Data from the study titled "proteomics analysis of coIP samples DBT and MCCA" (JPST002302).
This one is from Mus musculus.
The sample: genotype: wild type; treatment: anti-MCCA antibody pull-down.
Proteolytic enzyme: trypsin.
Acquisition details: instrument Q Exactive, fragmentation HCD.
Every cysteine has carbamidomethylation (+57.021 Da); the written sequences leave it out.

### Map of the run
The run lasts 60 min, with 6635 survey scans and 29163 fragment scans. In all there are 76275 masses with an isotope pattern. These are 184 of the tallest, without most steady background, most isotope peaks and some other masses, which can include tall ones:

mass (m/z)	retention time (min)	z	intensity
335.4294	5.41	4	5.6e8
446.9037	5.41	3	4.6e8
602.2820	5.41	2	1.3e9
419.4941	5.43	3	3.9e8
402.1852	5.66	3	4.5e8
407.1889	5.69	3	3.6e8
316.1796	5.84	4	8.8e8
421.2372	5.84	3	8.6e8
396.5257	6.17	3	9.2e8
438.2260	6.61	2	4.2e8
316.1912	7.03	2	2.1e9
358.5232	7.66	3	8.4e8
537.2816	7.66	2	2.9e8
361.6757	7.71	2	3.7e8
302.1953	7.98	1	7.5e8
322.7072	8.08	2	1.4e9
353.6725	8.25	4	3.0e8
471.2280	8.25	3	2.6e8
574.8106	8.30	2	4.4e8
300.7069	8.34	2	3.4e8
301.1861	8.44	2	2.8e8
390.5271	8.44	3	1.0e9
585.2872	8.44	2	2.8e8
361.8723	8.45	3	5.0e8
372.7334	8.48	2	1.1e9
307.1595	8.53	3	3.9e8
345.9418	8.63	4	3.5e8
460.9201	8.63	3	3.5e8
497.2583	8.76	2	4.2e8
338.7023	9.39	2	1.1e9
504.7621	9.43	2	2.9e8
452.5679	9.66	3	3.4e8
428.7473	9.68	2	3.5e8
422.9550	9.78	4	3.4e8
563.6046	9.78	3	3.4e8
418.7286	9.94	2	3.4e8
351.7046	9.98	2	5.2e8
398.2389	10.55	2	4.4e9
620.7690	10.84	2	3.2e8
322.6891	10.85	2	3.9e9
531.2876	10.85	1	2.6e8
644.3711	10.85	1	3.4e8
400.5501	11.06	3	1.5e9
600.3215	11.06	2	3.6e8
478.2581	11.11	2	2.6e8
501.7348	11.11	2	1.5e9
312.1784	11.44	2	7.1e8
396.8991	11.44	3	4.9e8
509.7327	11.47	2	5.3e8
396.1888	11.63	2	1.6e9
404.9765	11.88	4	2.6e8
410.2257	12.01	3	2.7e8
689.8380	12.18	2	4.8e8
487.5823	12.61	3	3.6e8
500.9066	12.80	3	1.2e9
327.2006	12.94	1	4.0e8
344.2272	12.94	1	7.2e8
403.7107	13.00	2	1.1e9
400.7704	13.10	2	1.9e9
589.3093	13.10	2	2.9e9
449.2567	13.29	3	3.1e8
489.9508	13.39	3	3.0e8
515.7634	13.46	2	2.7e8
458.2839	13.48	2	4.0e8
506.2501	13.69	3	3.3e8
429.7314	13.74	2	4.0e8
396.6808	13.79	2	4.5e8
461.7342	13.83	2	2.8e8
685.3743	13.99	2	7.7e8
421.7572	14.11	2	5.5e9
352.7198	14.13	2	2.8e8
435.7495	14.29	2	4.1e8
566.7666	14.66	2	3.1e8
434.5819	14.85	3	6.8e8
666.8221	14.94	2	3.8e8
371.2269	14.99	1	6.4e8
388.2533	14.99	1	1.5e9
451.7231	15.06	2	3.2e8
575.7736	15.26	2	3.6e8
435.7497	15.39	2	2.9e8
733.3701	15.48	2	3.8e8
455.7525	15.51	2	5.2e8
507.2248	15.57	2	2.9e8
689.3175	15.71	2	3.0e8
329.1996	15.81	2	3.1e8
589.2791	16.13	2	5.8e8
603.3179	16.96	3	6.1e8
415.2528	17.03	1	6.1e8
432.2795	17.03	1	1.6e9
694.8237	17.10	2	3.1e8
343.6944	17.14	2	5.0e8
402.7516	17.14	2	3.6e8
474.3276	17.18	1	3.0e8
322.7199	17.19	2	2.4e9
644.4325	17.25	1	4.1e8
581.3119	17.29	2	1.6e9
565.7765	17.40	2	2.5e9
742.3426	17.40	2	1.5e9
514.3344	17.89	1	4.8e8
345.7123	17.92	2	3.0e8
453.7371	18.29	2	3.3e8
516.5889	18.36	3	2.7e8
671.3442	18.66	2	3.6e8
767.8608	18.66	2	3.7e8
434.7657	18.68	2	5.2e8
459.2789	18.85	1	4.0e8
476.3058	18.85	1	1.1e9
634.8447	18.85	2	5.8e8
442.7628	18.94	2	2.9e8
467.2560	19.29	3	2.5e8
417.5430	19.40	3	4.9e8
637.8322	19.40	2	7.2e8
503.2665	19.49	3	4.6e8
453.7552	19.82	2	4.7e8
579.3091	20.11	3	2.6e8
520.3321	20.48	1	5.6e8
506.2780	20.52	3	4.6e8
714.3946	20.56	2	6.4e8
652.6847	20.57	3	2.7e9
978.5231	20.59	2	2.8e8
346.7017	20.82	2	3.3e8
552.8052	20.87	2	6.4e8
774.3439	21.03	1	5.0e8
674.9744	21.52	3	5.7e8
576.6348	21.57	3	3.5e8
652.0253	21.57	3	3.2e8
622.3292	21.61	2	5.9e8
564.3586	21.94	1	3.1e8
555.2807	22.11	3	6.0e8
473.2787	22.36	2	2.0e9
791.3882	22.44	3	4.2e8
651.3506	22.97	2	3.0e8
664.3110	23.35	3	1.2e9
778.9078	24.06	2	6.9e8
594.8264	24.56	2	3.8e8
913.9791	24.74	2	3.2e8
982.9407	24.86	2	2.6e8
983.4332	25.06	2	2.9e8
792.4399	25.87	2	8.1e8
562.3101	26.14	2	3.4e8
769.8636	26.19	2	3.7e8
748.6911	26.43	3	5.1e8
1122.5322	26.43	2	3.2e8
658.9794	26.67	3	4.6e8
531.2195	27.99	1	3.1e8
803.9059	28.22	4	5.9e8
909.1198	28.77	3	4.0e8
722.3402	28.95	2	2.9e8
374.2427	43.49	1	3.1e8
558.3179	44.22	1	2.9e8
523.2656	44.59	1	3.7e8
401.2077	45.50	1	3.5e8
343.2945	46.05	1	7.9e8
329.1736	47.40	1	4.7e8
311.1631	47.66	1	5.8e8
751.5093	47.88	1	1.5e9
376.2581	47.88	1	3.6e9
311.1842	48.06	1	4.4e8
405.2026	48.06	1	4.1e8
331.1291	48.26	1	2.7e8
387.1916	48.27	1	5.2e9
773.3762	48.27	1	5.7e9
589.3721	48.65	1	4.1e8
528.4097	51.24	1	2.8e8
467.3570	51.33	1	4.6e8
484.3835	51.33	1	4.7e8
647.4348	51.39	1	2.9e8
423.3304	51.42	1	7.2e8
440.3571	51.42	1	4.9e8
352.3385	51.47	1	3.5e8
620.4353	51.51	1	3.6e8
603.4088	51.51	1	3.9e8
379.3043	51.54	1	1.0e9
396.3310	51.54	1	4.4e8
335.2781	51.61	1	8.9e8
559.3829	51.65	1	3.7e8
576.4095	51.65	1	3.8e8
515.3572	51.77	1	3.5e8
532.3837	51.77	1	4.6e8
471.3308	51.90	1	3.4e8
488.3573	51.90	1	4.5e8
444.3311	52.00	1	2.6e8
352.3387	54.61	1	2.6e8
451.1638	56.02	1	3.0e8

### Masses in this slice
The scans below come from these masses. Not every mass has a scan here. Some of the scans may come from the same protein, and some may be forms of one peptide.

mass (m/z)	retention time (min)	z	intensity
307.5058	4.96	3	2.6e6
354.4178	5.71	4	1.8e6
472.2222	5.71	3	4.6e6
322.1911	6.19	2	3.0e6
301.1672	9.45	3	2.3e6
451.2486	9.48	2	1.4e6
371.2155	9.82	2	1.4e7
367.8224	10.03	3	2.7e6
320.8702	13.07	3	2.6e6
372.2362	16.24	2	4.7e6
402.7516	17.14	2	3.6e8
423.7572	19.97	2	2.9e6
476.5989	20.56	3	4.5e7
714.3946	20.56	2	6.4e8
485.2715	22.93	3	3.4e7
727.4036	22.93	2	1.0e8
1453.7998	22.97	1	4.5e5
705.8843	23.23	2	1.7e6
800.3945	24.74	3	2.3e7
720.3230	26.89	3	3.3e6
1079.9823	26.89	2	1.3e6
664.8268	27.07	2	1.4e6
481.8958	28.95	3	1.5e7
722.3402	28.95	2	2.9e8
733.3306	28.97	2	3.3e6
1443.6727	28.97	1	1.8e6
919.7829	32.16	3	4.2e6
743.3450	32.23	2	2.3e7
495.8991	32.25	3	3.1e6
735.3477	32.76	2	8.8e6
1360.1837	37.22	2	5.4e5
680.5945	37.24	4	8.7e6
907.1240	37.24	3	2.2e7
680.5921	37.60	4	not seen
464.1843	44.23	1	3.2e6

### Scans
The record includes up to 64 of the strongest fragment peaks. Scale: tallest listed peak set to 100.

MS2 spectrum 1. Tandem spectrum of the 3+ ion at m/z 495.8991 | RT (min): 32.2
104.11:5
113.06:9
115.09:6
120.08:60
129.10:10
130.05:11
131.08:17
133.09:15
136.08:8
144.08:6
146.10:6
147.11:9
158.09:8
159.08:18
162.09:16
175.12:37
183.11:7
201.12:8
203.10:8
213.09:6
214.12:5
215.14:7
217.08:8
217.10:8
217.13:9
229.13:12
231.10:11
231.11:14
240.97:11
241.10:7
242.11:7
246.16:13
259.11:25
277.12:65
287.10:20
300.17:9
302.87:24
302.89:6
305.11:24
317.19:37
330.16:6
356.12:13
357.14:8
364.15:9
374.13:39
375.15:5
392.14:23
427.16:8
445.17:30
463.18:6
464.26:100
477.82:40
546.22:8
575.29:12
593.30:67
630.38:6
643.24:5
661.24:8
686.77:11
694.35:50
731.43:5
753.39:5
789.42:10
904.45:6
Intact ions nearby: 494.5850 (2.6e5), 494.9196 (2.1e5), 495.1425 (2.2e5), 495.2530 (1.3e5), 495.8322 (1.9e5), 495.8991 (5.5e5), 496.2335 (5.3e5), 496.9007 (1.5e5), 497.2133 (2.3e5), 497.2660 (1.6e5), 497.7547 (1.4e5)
Assignment: (+42.01)-DFSATDLTEFAAR, 90%
What each peak is: 175.12: y1, 246.16: y2, 317.19: y3, 464.26: y4, 593.30: y5, 694.35: y6, 305.11: b2, 392.14: b3, 463.18: b4, 158.09: y1-NH3, 229.13: y2-NH3, 300.17: y3-NH3, 575.29: y5-H2O, 789.42: y7-H2O, 904.45: y8-H2O, 287.10: b2-H2O, 374.13: b3-H2O, 445.17: b4-H2O, 546.22: b5-H2O, 661.24: b6-H2O, 130.05: a1, 277.12: a2, 364.15: a3, 131.08: int(SA-CO), 159.08: int(SA), 203.10: int(TE-CO), 213.09: int(TE-H2O), 215.14: int(LT), 217.08: int(TD), 231.10: int(TE), 330.16: int(TDL), 375.15: int(SATD), 120.08: Imm-F

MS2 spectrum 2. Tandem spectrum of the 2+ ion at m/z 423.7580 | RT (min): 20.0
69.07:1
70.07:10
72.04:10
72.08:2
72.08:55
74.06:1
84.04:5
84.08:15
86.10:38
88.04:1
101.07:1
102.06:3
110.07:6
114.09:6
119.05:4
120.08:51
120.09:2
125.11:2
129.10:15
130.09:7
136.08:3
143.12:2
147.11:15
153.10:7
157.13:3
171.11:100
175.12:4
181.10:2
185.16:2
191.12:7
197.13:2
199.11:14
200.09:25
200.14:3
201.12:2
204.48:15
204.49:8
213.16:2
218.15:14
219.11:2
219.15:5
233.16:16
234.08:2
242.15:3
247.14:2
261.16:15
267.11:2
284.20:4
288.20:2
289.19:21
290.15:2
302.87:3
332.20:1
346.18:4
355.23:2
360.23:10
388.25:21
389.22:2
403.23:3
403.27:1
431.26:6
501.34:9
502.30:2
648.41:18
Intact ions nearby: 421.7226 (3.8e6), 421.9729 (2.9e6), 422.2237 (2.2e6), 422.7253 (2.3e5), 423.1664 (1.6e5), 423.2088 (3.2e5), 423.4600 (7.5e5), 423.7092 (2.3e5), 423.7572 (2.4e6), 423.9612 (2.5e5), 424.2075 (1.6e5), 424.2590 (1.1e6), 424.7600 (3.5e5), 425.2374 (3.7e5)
Assignment: (+42.01)-GVFIVAAK, 85%
What each peak is: 147.11: y1, 218.15: y2, 289.19: y3, 388.25: y4, 501.34: y5, 648.41: y6, 199.11: b2, 346.18: b3, 129.10: y1-H2O, 130.09: y1-NH3, 200.14: y2-H2O, 201.12: y2-NH3, 181.10: b2-H2O, 72.04: a1, 171.11: a2, 185.16: int(IV-CO), 213.16: int(IV), 219.15: int(VF-CO), 233.16: int(FI-CO), 242.15: int(VAA), 247.14: int(VF), 261.16: int(FI), 284.20: int(IVA), 355.23: int(IVAA), 360.23: int(VFI), 431.26: int(FIVA), 72.08: Imm-V, 84.08: Imm-K-NH3, 86.10: Imm-L/I, 120.08: Imm-F

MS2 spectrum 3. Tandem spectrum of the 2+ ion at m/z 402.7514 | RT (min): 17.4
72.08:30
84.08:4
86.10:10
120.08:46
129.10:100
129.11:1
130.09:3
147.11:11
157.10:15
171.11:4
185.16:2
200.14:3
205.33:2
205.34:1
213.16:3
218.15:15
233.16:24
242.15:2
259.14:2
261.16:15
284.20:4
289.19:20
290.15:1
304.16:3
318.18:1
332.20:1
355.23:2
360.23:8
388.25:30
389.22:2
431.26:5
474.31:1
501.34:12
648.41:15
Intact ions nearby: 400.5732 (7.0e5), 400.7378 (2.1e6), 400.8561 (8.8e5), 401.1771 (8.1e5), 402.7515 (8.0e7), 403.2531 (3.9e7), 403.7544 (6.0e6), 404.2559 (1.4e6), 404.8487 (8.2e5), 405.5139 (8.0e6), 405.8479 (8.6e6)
Against scan 2, the neutral mass is about 42.01 Da lighter. Recurring here: that scan's y1, y2, y3, y4, y5 and y6. Moved by the same mass: scan 2's b2 to 157.10, b3 to 304.16.
Assignment: GVFIVAAK, 99%
What each peak is: 147.11: y1, 218.15: y2, 289.19: y3, 388.25: y4, 501.34: y5, 648.41: y6, 157.10: b2, 304.16: b3, 130.09: y1-NH3, 200.14: y2-H2O, 129.10: a2, 171.11: int(VA), 185.16: int(IV-CO), 213.16: int(IV), 233.16: int(FI-CO), 242.15: int(VAA), 261.16: int(FI), 284.20: int(IVA), 355.23: int(IVAA), 360.23: int(VFI), 431.26: int(FIVA), 72.08: Imm-V, 84.08: Imm-K-NH3, 86.10: Imm-L/I, 120.08: Imm-F

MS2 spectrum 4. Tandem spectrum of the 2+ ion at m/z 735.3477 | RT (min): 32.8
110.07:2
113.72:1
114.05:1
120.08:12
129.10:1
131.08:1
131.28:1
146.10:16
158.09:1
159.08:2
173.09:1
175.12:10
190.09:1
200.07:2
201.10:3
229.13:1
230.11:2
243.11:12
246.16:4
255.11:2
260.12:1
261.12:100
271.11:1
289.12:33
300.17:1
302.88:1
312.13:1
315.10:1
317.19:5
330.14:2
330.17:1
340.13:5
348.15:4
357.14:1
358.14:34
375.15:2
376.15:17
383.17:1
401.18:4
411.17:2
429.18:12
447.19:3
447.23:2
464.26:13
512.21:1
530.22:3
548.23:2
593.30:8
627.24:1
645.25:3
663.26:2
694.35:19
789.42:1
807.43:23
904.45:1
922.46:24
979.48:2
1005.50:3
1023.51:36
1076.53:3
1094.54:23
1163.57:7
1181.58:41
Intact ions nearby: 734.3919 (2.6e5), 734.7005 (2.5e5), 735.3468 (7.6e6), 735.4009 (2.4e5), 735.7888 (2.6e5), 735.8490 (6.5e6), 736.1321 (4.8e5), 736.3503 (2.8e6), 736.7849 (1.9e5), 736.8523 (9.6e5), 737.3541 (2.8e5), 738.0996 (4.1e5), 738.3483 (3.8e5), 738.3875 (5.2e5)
Relative to scan 1, this peptide measures about 15.99 Da lighter. Shared peaks include scan 1's y1, y2, y3, y4, y5 and y6. Shifted by that mass: scan 1's b2 to 289.12, b3 to 376.15, b4 to 447.19.
Assignment: (+26.02)-DFSATDLTEFAAR, 80%
What each peak is: 175.12: y1, 246.16: y2, 317.19: y3, 464.26: y4, 593.30: y5, 694.35: y6, 807.43: y7, 922.46: y8, 1023.51: y9, 1094.54: y10, 1181.58: y11, 289.12: b2, 376.15: b3, 447.19: b4, 548.23: b5, 663.26: b6, 158.09: y1-NH3, 229.13: y2-NH3, 300.17: y3-NH3, 447.23: y4-NH3, 789.42: y7-H2O, 904.45: y8-H2O, 1005.50: y9-H2O, 1076.53: y10-H2O, 1163.57: y11-H2O, 271.11: b2-H2O, 358.14: b3-H2O, 429.18: b4-H2O, 530.22: b5-H2O, 645.25: b6-H2O, 114.05: a1, 261.12: a2, 348.15: a3, 131.08: int(SA-CO), 159.08: int(SA), 173.09: int(AT), 260.12: int(SAT), 330.17: int(TDL), 375.15: int(SATD), 120.08: Imm-F

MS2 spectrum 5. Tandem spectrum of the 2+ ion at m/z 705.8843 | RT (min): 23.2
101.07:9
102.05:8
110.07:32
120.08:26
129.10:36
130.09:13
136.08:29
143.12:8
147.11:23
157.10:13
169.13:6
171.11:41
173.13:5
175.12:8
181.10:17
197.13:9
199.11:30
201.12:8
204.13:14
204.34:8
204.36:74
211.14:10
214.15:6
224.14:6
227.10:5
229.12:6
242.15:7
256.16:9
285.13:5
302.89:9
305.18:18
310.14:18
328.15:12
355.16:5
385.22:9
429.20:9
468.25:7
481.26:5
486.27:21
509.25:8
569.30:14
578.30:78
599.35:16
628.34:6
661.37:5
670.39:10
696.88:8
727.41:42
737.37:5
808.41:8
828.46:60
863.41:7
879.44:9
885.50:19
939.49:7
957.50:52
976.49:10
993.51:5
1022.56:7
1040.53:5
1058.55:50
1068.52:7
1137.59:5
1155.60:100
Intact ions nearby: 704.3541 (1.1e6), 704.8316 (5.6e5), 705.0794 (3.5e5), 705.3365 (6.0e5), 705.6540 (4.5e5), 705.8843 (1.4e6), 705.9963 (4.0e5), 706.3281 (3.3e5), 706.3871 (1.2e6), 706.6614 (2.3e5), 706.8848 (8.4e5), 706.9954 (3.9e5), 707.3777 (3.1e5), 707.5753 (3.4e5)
Assignment: VGVPTETGALTLN(-17.03)R, 75%
What each peak is: 175.12: y1, 385.22: y3, 486.27: y4, 599.35: y5, 670.39: y6, 727.41: y7, 828.46: y8, 957.50: y9, 1058.55: y10, 1155.60: y11, 578.30: y11++, 157.10: b2, 256.16: b3, 939.49: y9-H2O, 1040.53: y10-H2O, 1137.59: y11-H2O, 569.30: y11-H2O++, 129.10: a2, 696.88: prec-H2O++, 169.13: int(VP-CO), 171.11: int(PT-CO), 181.10: int(PT-H2O), 197.13: int(VP), 199.11: int(PT), 242.15: int(GAL), 310.14: int(PTE-H2O), 328.15: int(PTE), 429.20: int(PTET), 102.05: Imm-E

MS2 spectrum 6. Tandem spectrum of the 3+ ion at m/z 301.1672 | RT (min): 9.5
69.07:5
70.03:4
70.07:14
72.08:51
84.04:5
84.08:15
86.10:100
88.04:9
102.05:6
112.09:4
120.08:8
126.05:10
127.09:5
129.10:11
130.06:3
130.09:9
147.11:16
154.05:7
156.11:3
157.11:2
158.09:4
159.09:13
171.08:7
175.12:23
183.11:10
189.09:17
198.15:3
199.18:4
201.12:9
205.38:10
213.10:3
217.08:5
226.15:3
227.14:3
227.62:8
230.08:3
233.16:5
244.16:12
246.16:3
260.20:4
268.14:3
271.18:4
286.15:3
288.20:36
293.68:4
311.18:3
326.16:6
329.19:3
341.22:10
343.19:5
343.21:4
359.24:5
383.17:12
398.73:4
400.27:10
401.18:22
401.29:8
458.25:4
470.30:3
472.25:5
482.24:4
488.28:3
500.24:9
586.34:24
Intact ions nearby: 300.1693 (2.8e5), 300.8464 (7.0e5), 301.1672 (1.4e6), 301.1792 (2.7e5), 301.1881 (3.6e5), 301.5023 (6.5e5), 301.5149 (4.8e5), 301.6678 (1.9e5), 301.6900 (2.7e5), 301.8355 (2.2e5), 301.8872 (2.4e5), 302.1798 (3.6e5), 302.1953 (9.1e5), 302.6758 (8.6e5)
Assignment: SEVWRPK, 99%
What each peak is: 147.11: y1, 244.16: y2, 400.27: y3, 586.34: y4, 293.68: y4++, 343.21: y5++, 217.08: b2, 129.10: y1-H2O, 130.09: y1-NH3, 226.15: y2-H2O, 227.14: y2-NH3, 398.73: y6-H2O++, 189.09: a2, 70.07: Imm-P, 72.08: Imm-V, 84.04: Imm-E-H2O, 84.08: Imm-K-NH3, 102.05: Imm-E, 112.09: Imm-R-NH3, 159.09: Imm-W

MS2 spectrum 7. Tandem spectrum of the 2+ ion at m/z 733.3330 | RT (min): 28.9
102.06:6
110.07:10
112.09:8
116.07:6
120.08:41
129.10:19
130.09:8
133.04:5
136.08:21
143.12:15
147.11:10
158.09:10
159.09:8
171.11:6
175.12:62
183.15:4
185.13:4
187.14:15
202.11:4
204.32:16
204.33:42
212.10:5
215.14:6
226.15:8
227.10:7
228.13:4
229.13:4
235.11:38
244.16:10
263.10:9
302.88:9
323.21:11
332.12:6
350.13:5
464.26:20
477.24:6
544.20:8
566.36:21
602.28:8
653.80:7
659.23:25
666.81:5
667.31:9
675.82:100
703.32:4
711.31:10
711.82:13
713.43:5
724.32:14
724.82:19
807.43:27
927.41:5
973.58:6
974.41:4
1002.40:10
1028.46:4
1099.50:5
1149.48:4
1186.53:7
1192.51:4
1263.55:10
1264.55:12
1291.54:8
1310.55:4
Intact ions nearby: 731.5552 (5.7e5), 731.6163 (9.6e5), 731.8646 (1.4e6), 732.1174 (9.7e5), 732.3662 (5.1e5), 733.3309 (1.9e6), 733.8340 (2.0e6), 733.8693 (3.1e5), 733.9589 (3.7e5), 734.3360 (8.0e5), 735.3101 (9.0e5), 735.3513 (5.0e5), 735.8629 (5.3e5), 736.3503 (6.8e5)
Assignment: no reliable match

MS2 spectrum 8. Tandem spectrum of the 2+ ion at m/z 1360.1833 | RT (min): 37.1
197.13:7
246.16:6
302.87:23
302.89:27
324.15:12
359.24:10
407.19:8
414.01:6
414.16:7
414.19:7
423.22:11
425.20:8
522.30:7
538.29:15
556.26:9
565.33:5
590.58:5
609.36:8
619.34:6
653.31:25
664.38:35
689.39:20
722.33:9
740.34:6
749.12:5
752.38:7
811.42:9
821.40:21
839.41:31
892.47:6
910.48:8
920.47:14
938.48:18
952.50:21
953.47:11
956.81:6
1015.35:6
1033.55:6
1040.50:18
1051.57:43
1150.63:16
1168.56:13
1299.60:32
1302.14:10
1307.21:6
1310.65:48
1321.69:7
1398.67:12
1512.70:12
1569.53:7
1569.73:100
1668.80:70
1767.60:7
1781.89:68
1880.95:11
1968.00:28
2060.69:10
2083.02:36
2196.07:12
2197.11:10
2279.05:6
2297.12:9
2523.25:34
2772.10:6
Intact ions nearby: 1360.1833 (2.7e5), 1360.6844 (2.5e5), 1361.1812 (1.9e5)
Assignment: VPPETIDSVIVGNVMQSSSDAAYLAR, 99%
What each peak is: 246.16: y2, 359.24: y3, 522.30: y4, 664.38: y6, 953.47: y9, 1040.50: y10, 1168.56: y11, 1299.60: y12, 1398.67: y13, 1512.70: y14, 1569.73: y15, 1668.80: y16, 1781.89: y17, 1880.95: y18, 1968.00: y19, 2083.02: y20, 2196.07: y21, 2297.12: y22, 2523.25: y24, 1310.65: y25++, 197.13: b2, 423.22: b4, 752.38: b7, 839.41: b8, 938.48: b9, 1051.57: b10, 1150.63: b11, 1321.69: b13, 1302.14: y25-NH3++, 619.34: b6-H2O, 821.40: b8-H2O, 920.47: b9-H2O, 1033.55: b10-H2O, 811.42: a8, 910.48: a9, 324.15: int(PPE), 425.20: int(PPET), 538.29: int(PPETI), 556.26: int(PETID), 653.31: int(PPETID)

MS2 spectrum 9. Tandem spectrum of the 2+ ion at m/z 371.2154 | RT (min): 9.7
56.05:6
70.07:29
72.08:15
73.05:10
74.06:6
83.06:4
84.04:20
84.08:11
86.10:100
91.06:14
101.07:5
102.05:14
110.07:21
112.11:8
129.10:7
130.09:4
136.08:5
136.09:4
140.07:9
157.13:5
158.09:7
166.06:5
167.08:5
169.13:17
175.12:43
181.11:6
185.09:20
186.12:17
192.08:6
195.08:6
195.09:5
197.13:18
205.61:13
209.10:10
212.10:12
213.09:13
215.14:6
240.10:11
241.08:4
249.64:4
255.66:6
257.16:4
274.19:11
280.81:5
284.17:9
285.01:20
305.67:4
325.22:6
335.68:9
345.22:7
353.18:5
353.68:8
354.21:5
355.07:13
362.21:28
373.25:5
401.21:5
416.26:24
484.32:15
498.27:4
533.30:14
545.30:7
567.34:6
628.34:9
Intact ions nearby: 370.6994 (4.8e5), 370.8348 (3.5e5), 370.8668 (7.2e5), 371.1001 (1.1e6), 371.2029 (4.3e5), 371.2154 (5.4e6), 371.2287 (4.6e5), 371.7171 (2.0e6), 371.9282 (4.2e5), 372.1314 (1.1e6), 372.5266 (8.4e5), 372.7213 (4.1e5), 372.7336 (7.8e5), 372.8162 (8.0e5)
Assignment: (+26.02)-LGEAAVR, 65%
What each peak is: 175.12: y1, 274.19: y2, 345.22: y3, 416.26: y4, 545.30: y5, 197.13: b2, 158.09: y1-NH3, 257.16: y2-NH3, 112.11: a1, 169.13: a2, 362.21: prec-H2O++, 72.08: Imm-V, 84.04: Imm-E-H2O, 86.10: Imm-L/I, 102.05: Imm-E

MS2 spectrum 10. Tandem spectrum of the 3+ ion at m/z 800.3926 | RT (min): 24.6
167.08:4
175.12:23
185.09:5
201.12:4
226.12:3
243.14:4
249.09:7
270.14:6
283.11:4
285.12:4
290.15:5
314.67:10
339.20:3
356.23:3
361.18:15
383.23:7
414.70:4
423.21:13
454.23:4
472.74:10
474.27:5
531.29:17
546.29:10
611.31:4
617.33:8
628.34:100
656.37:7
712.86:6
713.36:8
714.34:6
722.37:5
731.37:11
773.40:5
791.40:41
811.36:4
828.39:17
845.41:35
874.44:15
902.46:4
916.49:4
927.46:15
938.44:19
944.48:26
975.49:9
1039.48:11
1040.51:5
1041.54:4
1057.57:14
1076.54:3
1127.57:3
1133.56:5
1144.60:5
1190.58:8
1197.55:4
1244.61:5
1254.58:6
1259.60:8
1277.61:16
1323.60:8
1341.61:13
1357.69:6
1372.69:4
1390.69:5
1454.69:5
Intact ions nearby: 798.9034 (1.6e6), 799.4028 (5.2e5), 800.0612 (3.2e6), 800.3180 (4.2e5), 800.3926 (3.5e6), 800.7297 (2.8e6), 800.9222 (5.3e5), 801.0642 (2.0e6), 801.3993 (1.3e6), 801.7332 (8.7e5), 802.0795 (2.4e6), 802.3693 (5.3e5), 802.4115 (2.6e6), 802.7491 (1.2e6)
Assignment: GPPGVN(+0.98)GTQGFQGCPGQRGVKGSR, 45%
What each peak is: 175.12: y1

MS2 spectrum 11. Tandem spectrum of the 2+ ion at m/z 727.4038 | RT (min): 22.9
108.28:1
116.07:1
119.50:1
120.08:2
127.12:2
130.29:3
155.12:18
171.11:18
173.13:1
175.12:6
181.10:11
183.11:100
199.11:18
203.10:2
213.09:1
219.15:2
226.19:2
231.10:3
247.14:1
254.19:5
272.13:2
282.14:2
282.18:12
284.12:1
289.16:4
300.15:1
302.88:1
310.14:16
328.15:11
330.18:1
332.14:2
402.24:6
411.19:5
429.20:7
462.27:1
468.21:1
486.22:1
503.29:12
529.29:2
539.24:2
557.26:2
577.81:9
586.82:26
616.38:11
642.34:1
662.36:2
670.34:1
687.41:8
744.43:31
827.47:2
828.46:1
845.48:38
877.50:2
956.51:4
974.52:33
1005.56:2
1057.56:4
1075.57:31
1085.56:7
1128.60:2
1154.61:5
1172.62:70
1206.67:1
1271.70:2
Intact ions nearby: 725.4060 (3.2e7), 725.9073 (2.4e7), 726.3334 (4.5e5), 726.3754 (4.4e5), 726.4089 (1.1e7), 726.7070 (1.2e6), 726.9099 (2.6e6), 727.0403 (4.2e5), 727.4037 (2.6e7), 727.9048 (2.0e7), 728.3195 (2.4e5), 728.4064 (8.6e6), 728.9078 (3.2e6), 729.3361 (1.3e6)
Assignment: (+26.02)-VGVPTETGALTLNR, 85%
What each peak is: 175.12: y1, 289.16: y2, 402.24: y3, 503.29: y4, 616.38: y5, 687.41: y6, 744.43: y7, 845.48: y8, 974.52: y9, 1075.57: y10, 1172.62: y11, 586.82: y11++, 1271.70: y12, 183.11: b2, 282.18: b3, 272.13: y2-NH3, 827.47: y8-H2O, 828.46: y8-NH3, 956.51: y9-H2O, 1057.56: y10-H2O, 1154.61: y11-H2O, 577.81: y11-H2O++, 462.27: b5-H2O, 155.12: a2, 254.19: a3, 171.11: int(PT-CO), 181.10: int(PT-H2O), 199.11: int(PT), 203.10: int(TE-CO), 213.09: int(TE-H2O), 231.10: int(TE), 310.14: int(PTE-H2O), 328.15: int(PTE), 332.14: int(TET), 429.20: int(PTET), 486.22: int(PTETG), 557.26: int(PTETGA)

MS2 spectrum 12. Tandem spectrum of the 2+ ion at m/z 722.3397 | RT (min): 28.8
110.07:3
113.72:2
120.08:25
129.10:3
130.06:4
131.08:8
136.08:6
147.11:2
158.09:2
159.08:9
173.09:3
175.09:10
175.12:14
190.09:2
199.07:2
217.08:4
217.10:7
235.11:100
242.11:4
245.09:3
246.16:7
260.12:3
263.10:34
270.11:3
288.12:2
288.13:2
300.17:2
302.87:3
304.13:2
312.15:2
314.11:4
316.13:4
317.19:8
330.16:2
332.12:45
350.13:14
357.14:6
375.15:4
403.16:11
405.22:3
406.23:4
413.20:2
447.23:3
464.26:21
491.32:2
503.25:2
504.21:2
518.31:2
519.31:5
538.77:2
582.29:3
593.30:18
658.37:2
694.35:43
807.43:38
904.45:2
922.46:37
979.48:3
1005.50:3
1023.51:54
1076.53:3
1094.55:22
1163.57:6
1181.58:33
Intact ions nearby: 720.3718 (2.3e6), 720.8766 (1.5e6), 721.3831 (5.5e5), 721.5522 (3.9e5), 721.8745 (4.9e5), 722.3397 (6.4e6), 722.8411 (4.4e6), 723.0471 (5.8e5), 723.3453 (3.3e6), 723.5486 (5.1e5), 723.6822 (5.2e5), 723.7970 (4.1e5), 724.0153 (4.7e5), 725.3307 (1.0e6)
Compared with scan 1, the neutral mass is about 42.01 Da lighter. Recurring here: that scan's y1, y2, y3, y4, y5 and y6. Shifted by that mass: scan 1's b2 to 263.10, b3 to 350.13.
Assignment: DFSATDLTEFAAR, 99%
What each peak is: 175.12: y1, 246.16: y2, 317.19: y3, 464.26: y4, 593.30: y5, 694.35: y6, 807.43: y7, 922.46: y8, 1023.51: y9, 1094.55: y10, 1181.58: y11, 263.10: b2, 350.13: b3, 158.09: y1-NH3, 300.17: y3-NH3, 447.23: y4-NH3, 904.45: y8-H2O, 1005.50: y9-H2O, 503.25: y9-H2O++, 1076.53: y10-H2O, 538.77: y10-H2O++, 1163.57: y11-H2O, 582.29: y11-H2O++, 245.09: b2-H2O, 332.12: b3-H2O, 403.16: b4-H2O, 504.21: b5-H2O, 235.11: a2, 131.08: int(SA-CO), 159.08: int(SA), 173.09: int(AT), 199.07: int(TD-H2O), 217.08: int(TD), 242.11: int(SAT-H2O), 260.12: int(SAT), 270.11: int(ATD-H2O), 288.12: int(ATD), 312.15: int(TDL-H2O), 330.16: int(TDL), 375.15: int(SATD), 120.08: Imm-F

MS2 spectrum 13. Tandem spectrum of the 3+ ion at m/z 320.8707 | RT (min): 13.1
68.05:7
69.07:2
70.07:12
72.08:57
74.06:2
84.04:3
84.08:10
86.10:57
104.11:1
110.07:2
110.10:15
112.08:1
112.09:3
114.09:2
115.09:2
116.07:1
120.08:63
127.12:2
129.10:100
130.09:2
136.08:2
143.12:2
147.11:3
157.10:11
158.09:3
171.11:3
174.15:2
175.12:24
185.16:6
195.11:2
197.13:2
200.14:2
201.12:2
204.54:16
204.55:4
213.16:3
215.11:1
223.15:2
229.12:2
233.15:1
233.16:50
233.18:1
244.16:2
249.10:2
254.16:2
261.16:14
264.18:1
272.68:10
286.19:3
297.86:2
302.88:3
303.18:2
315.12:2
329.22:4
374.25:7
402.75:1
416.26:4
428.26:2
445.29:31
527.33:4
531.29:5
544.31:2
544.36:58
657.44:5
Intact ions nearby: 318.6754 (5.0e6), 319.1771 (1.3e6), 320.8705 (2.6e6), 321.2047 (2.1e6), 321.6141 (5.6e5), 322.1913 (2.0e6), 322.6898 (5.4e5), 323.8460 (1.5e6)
Relative to scan 3, this peptide measures about 156.10 Da heavier. Recurring here: that scan's b2. Shifted by that mass: that scan's y2 to 374.25 (y3 here), y3 to 445.29 (y4 here), y4 to 544.36 (y5 here), y5 to 657.44 (y6 here).
Assignment: GVFIVAAKR, 99%
What each peak is: 175.12: y1, 374.25: y3, 445.29: y4, 223.15: y4++, 544.36: y5, 272.68: y5++, 657.44: y6, 329.22: y6++, 402.75: y7++, 157.10: b2, 158.09: y1-NH3, 286.19: y2-NH3, 428.26: y4-NH3, 527.33: y5-NH3, 129.10: a2, 143.12: int(VA-CO), 171.11: int(VA), 185.16: int(IV-CO), 200.14: int(AK), 213.16: int(IV), 233.16: int(FI-CO), 261.16: int(FI), 72.08: Imm-V, 84.08: Imm-K-NH3, 86.10: Imm-L/I, 112.09: Imm-R-NH3, 120.08: Imm-F

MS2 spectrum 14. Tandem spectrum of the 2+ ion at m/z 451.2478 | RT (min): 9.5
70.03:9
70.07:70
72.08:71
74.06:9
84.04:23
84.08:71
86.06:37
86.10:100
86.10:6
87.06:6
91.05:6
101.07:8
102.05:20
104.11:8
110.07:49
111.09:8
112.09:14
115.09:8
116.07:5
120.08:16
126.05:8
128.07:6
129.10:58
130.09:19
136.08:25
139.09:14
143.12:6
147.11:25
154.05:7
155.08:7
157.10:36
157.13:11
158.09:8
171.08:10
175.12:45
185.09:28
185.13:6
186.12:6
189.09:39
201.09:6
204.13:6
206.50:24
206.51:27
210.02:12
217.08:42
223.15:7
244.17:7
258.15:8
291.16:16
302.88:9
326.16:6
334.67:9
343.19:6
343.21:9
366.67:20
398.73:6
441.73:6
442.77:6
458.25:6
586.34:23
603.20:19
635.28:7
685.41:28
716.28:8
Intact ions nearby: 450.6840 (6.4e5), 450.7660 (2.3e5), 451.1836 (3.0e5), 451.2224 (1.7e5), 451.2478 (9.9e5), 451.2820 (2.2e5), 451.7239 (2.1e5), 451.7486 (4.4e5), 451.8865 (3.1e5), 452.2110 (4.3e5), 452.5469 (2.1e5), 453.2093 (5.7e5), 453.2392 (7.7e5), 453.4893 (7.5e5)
The same neutral mass as scan 6, in a different charge state and at about the same time. Recurring here: scan 6's b2, y1, y2, y4 and y5++.
Assignment: SEVWRPK, 90%
What each peak is: 147.11: y1, 244.17: y2, 586.34: y4, 685.41: y5, 343.21: y5++, 217.08: b2, 129.10: y1-H2O, 130.09: y1-NH3, 398.73: y6-H2O++, 189.09: a2, 70.07: Imm-P, 72.08: Imm-V, 84.04: Imm-E-H2O, 84.08: Imm-K-NH3, 102.05: Imm-E, 112.09: Imm-R-NH3

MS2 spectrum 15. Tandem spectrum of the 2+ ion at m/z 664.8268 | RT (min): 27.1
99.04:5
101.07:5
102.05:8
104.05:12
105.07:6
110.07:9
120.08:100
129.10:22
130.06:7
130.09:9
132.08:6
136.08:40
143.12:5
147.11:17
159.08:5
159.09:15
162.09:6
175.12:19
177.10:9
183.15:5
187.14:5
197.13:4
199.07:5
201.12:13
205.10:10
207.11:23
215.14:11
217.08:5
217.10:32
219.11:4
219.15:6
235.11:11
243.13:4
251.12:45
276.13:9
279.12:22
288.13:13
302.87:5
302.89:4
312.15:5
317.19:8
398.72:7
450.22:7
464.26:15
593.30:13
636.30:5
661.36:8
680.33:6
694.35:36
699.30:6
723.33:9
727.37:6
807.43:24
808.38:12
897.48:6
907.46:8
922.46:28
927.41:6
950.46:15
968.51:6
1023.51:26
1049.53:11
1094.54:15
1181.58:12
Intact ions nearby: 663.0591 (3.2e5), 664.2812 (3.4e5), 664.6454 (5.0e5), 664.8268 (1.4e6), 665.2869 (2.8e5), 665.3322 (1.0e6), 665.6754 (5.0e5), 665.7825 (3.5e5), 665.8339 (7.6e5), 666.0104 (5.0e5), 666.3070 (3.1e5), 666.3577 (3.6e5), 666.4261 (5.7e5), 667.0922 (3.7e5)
Against scan 12, the neutral mass is about 115.03 Da lighter. The peaks in common include scan 12's y4, y5, y6, y7, y8, y9, y10 and y11. Shifted by that mass: that scan's b3 to 235.11 (b2 here).
Assignment: FSATDLTEFAAR, 99%
What each peak is: 175.12: y1, 317.19: y3, 464.26: y4, 593.30: y5, 694.35: y6, 807.43: y7, 922.46: y8, 1023.51: y9, 1094.54: y10, 1181.58: y11, 235.11: b2, 217.10: b2-H2O, 288.13: b3-H2O, 207.11: a2, 159.08: int(SA), 187.14: int(LT-CO), 197.13: int(LT-H2O), 199.07: int(TD-H2O), 215.14: int(LT), 217.08: int(TD), 219.11: int(FA), 102.05: Imm-E, 120.08: Imm-F

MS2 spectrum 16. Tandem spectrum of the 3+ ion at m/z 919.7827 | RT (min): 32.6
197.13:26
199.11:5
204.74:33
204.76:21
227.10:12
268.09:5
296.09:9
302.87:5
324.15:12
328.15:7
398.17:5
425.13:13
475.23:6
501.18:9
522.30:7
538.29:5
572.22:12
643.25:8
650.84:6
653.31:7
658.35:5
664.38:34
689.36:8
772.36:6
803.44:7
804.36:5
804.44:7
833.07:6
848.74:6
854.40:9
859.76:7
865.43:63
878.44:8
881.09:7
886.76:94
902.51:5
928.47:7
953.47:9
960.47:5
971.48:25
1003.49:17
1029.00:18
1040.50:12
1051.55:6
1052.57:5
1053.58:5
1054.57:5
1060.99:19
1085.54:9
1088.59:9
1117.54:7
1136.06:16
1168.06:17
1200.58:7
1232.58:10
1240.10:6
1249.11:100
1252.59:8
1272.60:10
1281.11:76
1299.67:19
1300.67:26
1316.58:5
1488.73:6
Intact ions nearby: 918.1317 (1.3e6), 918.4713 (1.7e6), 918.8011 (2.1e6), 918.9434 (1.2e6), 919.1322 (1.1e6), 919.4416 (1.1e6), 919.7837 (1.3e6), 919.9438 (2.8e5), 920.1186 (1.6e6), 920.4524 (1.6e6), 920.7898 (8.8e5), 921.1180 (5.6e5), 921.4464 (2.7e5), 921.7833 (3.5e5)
Assignment: no peptide assigned

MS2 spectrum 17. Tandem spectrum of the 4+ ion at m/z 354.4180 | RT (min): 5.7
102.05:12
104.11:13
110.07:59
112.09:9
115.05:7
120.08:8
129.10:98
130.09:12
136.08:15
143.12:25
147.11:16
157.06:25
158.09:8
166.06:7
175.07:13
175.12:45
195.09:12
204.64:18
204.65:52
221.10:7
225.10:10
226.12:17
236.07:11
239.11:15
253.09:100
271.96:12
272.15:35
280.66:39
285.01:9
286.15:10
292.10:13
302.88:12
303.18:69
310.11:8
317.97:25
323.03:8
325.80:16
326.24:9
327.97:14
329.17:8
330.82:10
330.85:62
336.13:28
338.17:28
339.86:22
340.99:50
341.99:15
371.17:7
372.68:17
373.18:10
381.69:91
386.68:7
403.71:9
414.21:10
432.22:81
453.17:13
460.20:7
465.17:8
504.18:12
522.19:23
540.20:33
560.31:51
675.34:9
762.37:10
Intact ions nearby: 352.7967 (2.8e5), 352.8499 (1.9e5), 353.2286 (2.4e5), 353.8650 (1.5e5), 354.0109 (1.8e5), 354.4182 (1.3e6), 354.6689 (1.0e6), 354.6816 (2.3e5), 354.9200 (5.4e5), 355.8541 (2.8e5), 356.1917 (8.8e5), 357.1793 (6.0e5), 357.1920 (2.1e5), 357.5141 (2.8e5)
Assignment: DHTEGLSDKEQR, 99%
What each peak is: 175.12: y1, 303.18: y2, 432.22: y3, 560.31: y4, 280.66: y4++, 675.34: y5, 338.17: y5++, 762.37: y6, 381.69: y6++, 253.09: b2, 540.20: b5, 158.09: y1-NH3, 286.15: y2-NH3, 414.21: y3-H2O, 272.15: y4-NH3++, 329.17: y5-H2O++, 372.68: y6-H2O++, 373.18: y6-NH3++, 336.13: b3-H2O, 465.17: b4-H2O, 522.19: b5-H2O, 225.10: a2, 221.10: int(HT-H2O), 239.11: int(HT), 460.20: int(SDKE), 102.05: Imm-E, 110.07: Imm-H, 112.09: Imm-R-NH3

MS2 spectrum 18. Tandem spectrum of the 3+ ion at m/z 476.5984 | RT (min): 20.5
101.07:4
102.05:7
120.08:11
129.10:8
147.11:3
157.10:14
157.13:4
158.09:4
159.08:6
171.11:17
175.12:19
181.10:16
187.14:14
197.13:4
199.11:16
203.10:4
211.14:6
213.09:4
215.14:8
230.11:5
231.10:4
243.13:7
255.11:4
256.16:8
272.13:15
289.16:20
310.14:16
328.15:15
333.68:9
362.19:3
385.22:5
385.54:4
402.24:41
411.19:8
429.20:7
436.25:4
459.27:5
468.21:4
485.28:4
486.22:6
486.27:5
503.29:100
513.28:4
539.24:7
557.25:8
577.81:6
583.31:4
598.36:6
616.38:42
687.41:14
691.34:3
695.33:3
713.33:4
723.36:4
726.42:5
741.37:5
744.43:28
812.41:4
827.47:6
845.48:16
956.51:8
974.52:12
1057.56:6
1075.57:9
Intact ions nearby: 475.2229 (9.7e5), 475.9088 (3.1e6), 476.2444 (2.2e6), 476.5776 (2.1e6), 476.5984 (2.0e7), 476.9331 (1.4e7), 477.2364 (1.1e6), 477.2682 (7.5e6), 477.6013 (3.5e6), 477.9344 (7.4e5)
Relative to scan 11, the neutral mass is about 26.02 Da lighter. Shared peaks include scan 11's y3, y4, y5, y6, y7, y8, y9 and y10. Shifted by that mass: scan 11's b2 to 157.10, b3 to 256.16.
Assignment: VGVPTETGALTLNR, 99%
What each peak is: 175.12: y1, 289.16: y2, 402.24: y3, 503.29: y4, 616.38: y5, 687.41: y6, 744.43: y7, 845.48: y8, 974.52: y9, 1075.57: y10, 157.10: b2, 256.16: b3, 583.31: b6, 741.37: b8, 812.41: b9, 158.09: y1-NH3, 272.13: y2-NH3, 385.22: y3-NH3, 485.28: y4-H2O, 486.27: y4-NH3, 598.36: y5-H2O, 726.42: y7-H2O, 827.47: y8-H2O, 956.51: y9-H2O, 1057.56: y10-H2O, 577.81: y11-H2O++, 436.25: b5-H2O, 723.36: b8-H2O, 129.10: a2, 159.08: int(TG), 171.11: int(PT-CO), 181.10: int(PT-H2O), 187.14: int(LT-CO), 197.13: int(VP), 199.11: int(PT), 203.10: int(TE-CO), 213.09: int(TE-H2O), 215.14: int(LT), 230.11: int(TGA), 231.10: int(TE), 310.14: int(PTE-H2O), 328.15: int(PTE), 429.20: int(PTET), 557.25: int(PTETGA), 102.05: Imm-E

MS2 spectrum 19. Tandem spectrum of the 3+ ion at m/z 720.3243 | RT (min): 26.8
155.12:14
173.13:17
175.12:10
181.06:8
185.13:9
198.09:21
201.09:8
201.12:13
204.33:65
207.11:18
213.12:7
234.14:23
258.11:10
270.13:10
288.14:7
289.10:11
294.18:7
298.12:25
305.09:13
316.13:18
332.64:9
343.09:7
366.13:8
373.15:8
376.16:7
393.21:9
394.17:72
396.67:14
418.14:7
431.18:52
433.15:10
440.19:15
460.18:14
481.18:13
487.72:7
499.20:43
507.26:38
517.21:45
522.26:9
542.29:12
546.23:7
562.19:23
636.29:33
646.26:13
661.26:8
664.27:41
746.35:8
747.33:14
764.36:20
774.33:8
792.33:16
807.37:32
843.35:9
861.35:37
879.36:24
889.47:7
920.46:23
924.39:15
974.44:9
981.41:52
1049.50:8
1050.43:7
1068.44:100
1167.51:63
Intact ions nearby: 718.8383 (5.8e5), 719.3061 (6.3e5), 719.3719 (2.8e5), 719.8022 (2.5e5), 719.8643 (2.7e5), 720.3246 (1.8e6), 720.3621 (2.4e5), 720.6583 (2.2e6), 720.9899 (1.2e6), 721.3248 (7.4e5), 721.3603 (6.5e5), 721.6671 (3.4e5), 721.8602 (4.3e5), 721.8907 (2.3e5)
Assignment: (+42.01)-LCGSGFQSIVSGCQEICSK, 90%
What each peak is: 234.14: y2, 394.17: y3, 507.26: y4, 764.36: y6, 924.39: y7, 981.41: y8, 1068.44: y9, 1167.51: y10, 316.13: b2, 373.15: b3, 460.18: b4, 517.21: b5, 664.27: b6, 792.33: b7, 879.36: b8, 376.16: y3-H2O, 746.35: y6-H2O, 747.33: y6-NH3, 1050.43: y9-H2O, 298.12: b2-H2O, 499.20: b5-H2O, 646.26: b6-H2O, 861.35: b8-H2O, 974.44: b9-H2O, 288.14: a2, 173.13: int(SI-CO), 201.12: int(SI), 258.11: int(QE), 289.10: int(CQ), 305.09: int(CGS), 418.14: int(CQE), 433.15: int(SGCQ)

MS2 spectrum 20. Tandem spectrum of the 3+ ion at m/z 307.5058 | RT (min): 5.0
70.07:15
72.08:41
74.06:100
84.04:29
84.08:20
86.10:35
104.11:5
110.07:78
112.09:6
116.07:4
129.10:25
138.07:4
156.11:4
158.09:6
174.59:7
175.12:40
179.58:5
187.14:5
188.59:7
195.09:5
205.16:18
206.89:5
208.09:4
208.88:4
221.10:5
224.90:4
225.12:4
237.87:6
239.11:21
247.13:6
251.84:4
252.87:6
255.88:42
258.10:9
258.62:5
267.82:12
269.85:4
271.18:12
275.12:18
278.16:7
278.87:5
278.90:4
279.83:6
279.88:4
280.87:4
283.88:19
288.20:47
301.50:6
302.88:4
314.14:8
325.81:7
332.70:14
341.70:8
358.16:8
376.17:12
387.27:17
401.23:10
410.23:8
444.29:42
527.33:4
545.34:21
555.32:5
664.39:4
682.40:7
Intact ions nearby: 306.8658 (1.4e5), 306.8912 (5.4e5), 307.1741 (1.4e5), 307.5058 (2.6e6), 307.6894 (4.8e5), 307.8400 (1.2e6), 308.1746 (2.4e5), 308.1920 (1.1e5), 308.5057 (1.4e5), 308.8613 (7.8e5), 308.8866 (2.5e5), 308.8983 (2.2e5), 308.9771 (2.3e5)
Assignment: THHTGVIR, 99%
What each peak is: 175.12: y1, 288.20: y2, 387.27: y3, 444.29: y4, 545.34: y5, 682.40: y6, 341.70: y6++, 410.23: y7++, 239.11: b2, 376.17: b3, 188.59: b3++, 158.09: y1-NH3, 271.18: y2-NH3, 527.33: y5-H2O, 664.39: y6-H2O, 332.70: y6-H2O++, 401.23: y7-H2O++, 221.10: b2-H2O, 358.16: b3-H2O, 179.58: b3-H2O++, 258.62: b5-H2O++, 74.06: a1, 301.50: prec-H2O+++, 247.13: int(HH-CO), 275.12: int(HH), 72.08: Imm-V, 86.10: Imm-L/I, 110.07: Imm-H, 112.09: Imm-R-NH3

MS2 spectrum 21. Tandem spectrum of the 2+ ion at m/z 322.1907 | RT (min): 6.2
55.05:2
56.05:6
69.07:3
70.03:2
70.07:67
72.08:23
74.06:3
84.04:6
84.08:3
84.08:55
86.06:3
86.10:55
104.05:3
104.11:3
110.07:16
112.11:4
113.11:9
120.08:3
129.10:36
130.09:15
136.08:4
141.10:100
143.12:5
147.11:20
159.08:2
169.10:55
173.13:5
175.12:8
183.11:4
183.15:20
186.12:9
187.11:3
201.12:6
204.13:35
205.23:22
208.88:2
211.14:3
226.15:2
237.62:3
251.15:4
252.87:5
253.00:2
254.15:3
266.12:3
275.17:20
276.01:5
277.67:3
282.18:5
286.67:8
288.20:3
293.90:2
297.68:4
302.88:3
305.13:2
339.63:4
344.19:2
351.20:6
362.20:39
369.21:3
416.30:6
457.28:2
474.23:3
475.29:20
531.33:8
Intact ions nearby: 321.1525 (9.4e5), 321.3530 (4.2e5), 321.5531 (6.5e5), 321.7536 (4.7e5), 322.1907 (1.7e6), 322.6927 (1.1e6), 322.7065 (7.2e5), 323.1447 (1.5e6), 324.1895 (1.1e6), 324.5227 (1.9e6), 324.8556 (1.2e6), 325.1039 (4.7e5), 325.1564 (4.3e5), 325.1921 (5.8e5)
Assignment: (+26.02)-AALSAGK, 85%
What each peak is: 147.11: y1, 204.13: y2, 275.17: y3, 362.20: y4, 475.29: y5, 169.10: b2, 282.18: b3, 369.21: b4, 129.10: y1-H2O, 130.09: y1-NH3, 186.12: y2-H2O, 187.11: y2-NH3, 344.19: y4-H2O, 457.28: y5-H2O, 351.20: b4-H2O, 70.07: a1, 141.10: a2, 159.08: int(SA), 173.13: int(LS-CO), 183.11: int(LS-H2O), 201.12: int(LS), 84.08: Imm-K-NH3, 86.10: Imm-L/I

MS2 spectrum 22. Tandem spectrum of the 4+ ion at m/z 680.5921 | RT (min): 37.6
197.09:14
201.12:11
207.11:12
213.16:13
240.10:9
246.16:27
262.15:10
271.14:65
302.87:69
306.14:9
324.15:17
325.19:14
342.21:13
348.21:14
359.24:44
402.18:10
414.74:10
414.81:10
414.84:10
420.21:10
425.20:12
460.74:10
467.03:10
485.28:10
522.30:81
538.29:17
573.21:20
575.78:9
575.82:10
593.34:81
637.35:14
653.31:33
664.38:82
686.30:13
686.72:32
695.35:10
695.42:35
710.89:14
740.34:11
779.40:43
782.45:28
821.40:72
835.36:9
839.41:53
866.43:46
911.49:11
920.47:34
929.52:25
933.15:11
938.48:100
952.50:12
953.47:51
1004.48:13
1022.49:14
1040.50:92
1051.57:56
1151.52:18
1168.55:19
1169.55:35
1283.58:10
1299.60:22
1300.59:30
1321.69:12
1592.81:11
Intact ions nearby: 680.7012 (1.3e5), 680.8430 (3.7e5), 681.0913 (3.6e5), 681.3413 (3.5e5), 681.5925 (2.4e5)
Same neutral mass as scan 8, in a different charge state. Shared peaks include that scan's y2, y3, y4, y6, y9, y10, y11 and y12.
Assignment: VPPETIDSVIVGNVMQSSSDAAYLAR, 99%
What each peak is: 246.16: y2, 359.24: y3, 522.30: y4, 593.34: y5, 664.38: y6, 779.40: y7, 866.43: y8, 953.47: y9, 1040.50: y10, 1168.55: y11, 1299.60: y12, 637.35: b6, 839.41: b8, 938.48: b9, 1051.57: b10, 1321.69: b13, 342.21: y3-NH3, 1022.49: y10-H2O, 1151.52: y11-NH3, 575.78: y11-H2O++, 821.40: b8-H2O, 920.47: b9-H2O, 213.16: int(VI), 271.14: int(VGN), 306.14: int(AAY), 324.15: int(PPE), 402.18: int(GNVM), 425.20: int(PPET), 538.29: int(PPETI), 653.31: int(PPETID)

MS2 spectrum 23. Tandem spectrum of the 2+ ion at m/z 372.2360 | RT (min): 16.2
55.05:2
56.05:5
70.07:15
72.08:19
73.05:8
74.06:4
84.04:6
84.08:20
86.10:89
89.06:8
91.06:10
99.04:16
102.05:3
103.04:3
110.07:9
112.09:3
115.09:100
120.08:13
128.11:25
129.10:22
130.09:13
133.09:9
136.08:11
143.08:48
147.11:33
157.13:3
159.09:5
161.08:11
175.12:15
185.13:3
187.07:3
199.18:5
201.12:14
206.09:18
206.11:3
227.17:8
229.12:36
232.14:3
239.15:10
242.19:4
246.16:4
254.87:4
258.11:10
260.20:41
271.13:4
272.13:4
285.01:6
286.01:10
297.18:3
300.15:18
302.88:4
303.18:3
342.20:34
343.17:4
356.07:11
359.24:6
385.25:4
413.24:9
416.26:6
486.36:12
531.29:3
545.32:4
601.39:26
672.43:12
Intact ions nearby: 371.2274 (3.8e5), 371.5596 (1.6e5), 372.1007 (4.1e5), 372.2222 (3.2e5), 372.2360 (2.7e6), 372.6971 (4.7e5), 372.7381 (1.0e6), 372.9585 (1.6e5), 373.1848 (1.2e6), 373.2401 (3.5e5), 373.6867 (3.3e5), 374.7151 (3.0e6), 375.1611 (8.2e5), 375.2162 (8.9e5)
Assignment: AADLLLK, 75%
What each peak is: 147.11: y1, 260.20: y2, 486.36: y4, 601.39: y5, 672.43: y6, 143.08: b2, 258.11: b3, 129.10: y1-H2O, 130.09: y1-NH3, 242.19: y2-H2O, 115.09: a2, 187.07: int(AD), 199.18: int(LL-CO), 201.12: int(DL-CO), 227.17: int(LL), 229.12: int(DL), 300.15: int(ADL), 342.20: int(DLL), 413.24: int(ADLL), 84.08: Imm-K-NH3, 86.10: Imm-L/I

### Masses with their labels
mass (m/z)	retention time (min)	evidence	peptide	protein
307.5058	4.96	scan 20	THHTGVIR	Iba57
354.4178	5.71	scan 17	DHTEGLSDKEQR	Mmaa
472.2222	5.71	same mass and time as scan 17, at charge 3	DHTEGLSDKEQR	Mmaa
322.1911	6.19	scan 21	(+26.02)-AALSAGK	Acaa2 (or a close relative)
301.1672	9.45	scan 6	SEVWRPK	Mmaa
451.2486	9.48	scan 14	SEVWRPK	Mmaa
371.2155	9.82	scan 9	(+26.02)-LGEAAVR (uncertain)	Mccc1, if the peptide is right
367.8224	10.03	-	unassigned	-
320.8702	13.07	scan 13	GVFIVAAKR	Acaa2
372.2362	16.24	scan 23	AADLLLK (uncertain)	Mmaa, if the peptide is right
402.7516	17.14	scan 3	GVFIVAAK	Acaa2
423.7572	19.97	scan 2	(+42.01)-GVFIVAAK	Acaa2
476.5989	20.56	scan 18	VGVPTETGALTLNR	Acaa2
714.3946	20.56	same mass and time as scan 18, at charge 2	VGVPTETGALTLNR	Acaa2
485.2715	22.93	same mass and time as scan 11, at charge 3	(+26.02)-VGVPTETGALTLNR	Acaa2
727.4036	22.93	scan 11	(+26.02)-VGVPTETGALTLNR	Acaa2
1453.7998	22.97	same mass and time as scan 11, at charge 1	(+26.02)-VGVPTETGALTLNR	Acaa2
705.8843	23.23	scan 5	VGVPTETGALTLN(-17.03)R (uncertain)	Acaa2, if the peptide is right
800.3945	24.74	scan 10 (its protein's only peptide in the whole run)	GPPGVN(+0.98)GTQGFQGCPGQRGVKGSR (only a guess)	Col6a3, if the peptide is right (rests on one peptide)
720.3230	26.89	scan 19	(+42.01)-LCGSGFQSIVSGCQEICSK	Acaa2
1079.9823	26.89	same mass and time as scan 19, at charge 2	(+42.01)-LCGSGFQSIVSGCQEICSK	Acaa2
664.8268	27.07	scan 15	FSATDLTEFAAR	Acaa2
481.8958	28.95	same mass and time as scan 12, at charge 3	DFSATDLTEFAAR	Acaa2
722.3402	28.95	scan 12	DFSATDLTEFAAR	Acaa2
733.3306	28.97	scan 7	unassigned	-
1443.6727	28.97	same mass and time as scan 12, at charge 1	DFSATDLTEFAAR	Acaa2
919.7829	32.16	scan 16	unassigned	-
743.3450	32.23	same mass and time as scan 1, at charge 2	(+42.01)-DFSATDLTEFAAR	Acaa2
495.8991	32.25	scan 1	(+42.01)-DFSATDLTEFAAR	Acaa2
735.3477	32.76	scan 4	(+26.02)-DFSATDLTEFAAR (uncertain)	Acaa2, if the peptide is right
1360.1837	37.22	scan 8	VPPETIDSVIVGNVMQSSSDAAYLAR	Acaa2
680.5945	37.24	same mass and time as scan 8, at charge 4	VPPETIDSVIVGNVMQSSSDAAYLAR	Acaa2
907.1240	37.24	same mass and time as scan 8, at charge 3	VPPETIDSVIVGNVMQSSSDAAYLAR	Acaa2
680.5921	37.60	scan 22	VPPETIDSVIVGNVMQSSSDAAYLAR	Acaa2
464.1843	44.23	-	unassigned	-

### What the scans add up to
- Scans 1, 2, 3, 8, 11, 12, 13, 15, 18, 19, 21 and 22: 8 peptides of 3-ketoacyl-CoA thiolase, mitochondrial (Acaa2, Q8BWT1). These scans cover residues 6-14, 26-71 and 77-109 of its 397 residues. 1 of the peptides could also come from a close relative. Scans 4 and 5 may belong here too.
- Scans 6, 14 and 17: 2 peptides of Methylmalonic aciduria type A homolog, mitochondrial (Mmaa, Q8C7H1). These scans cover residues 70-81 and 314-320 of its 415 residues. Scan 23 may belong here too.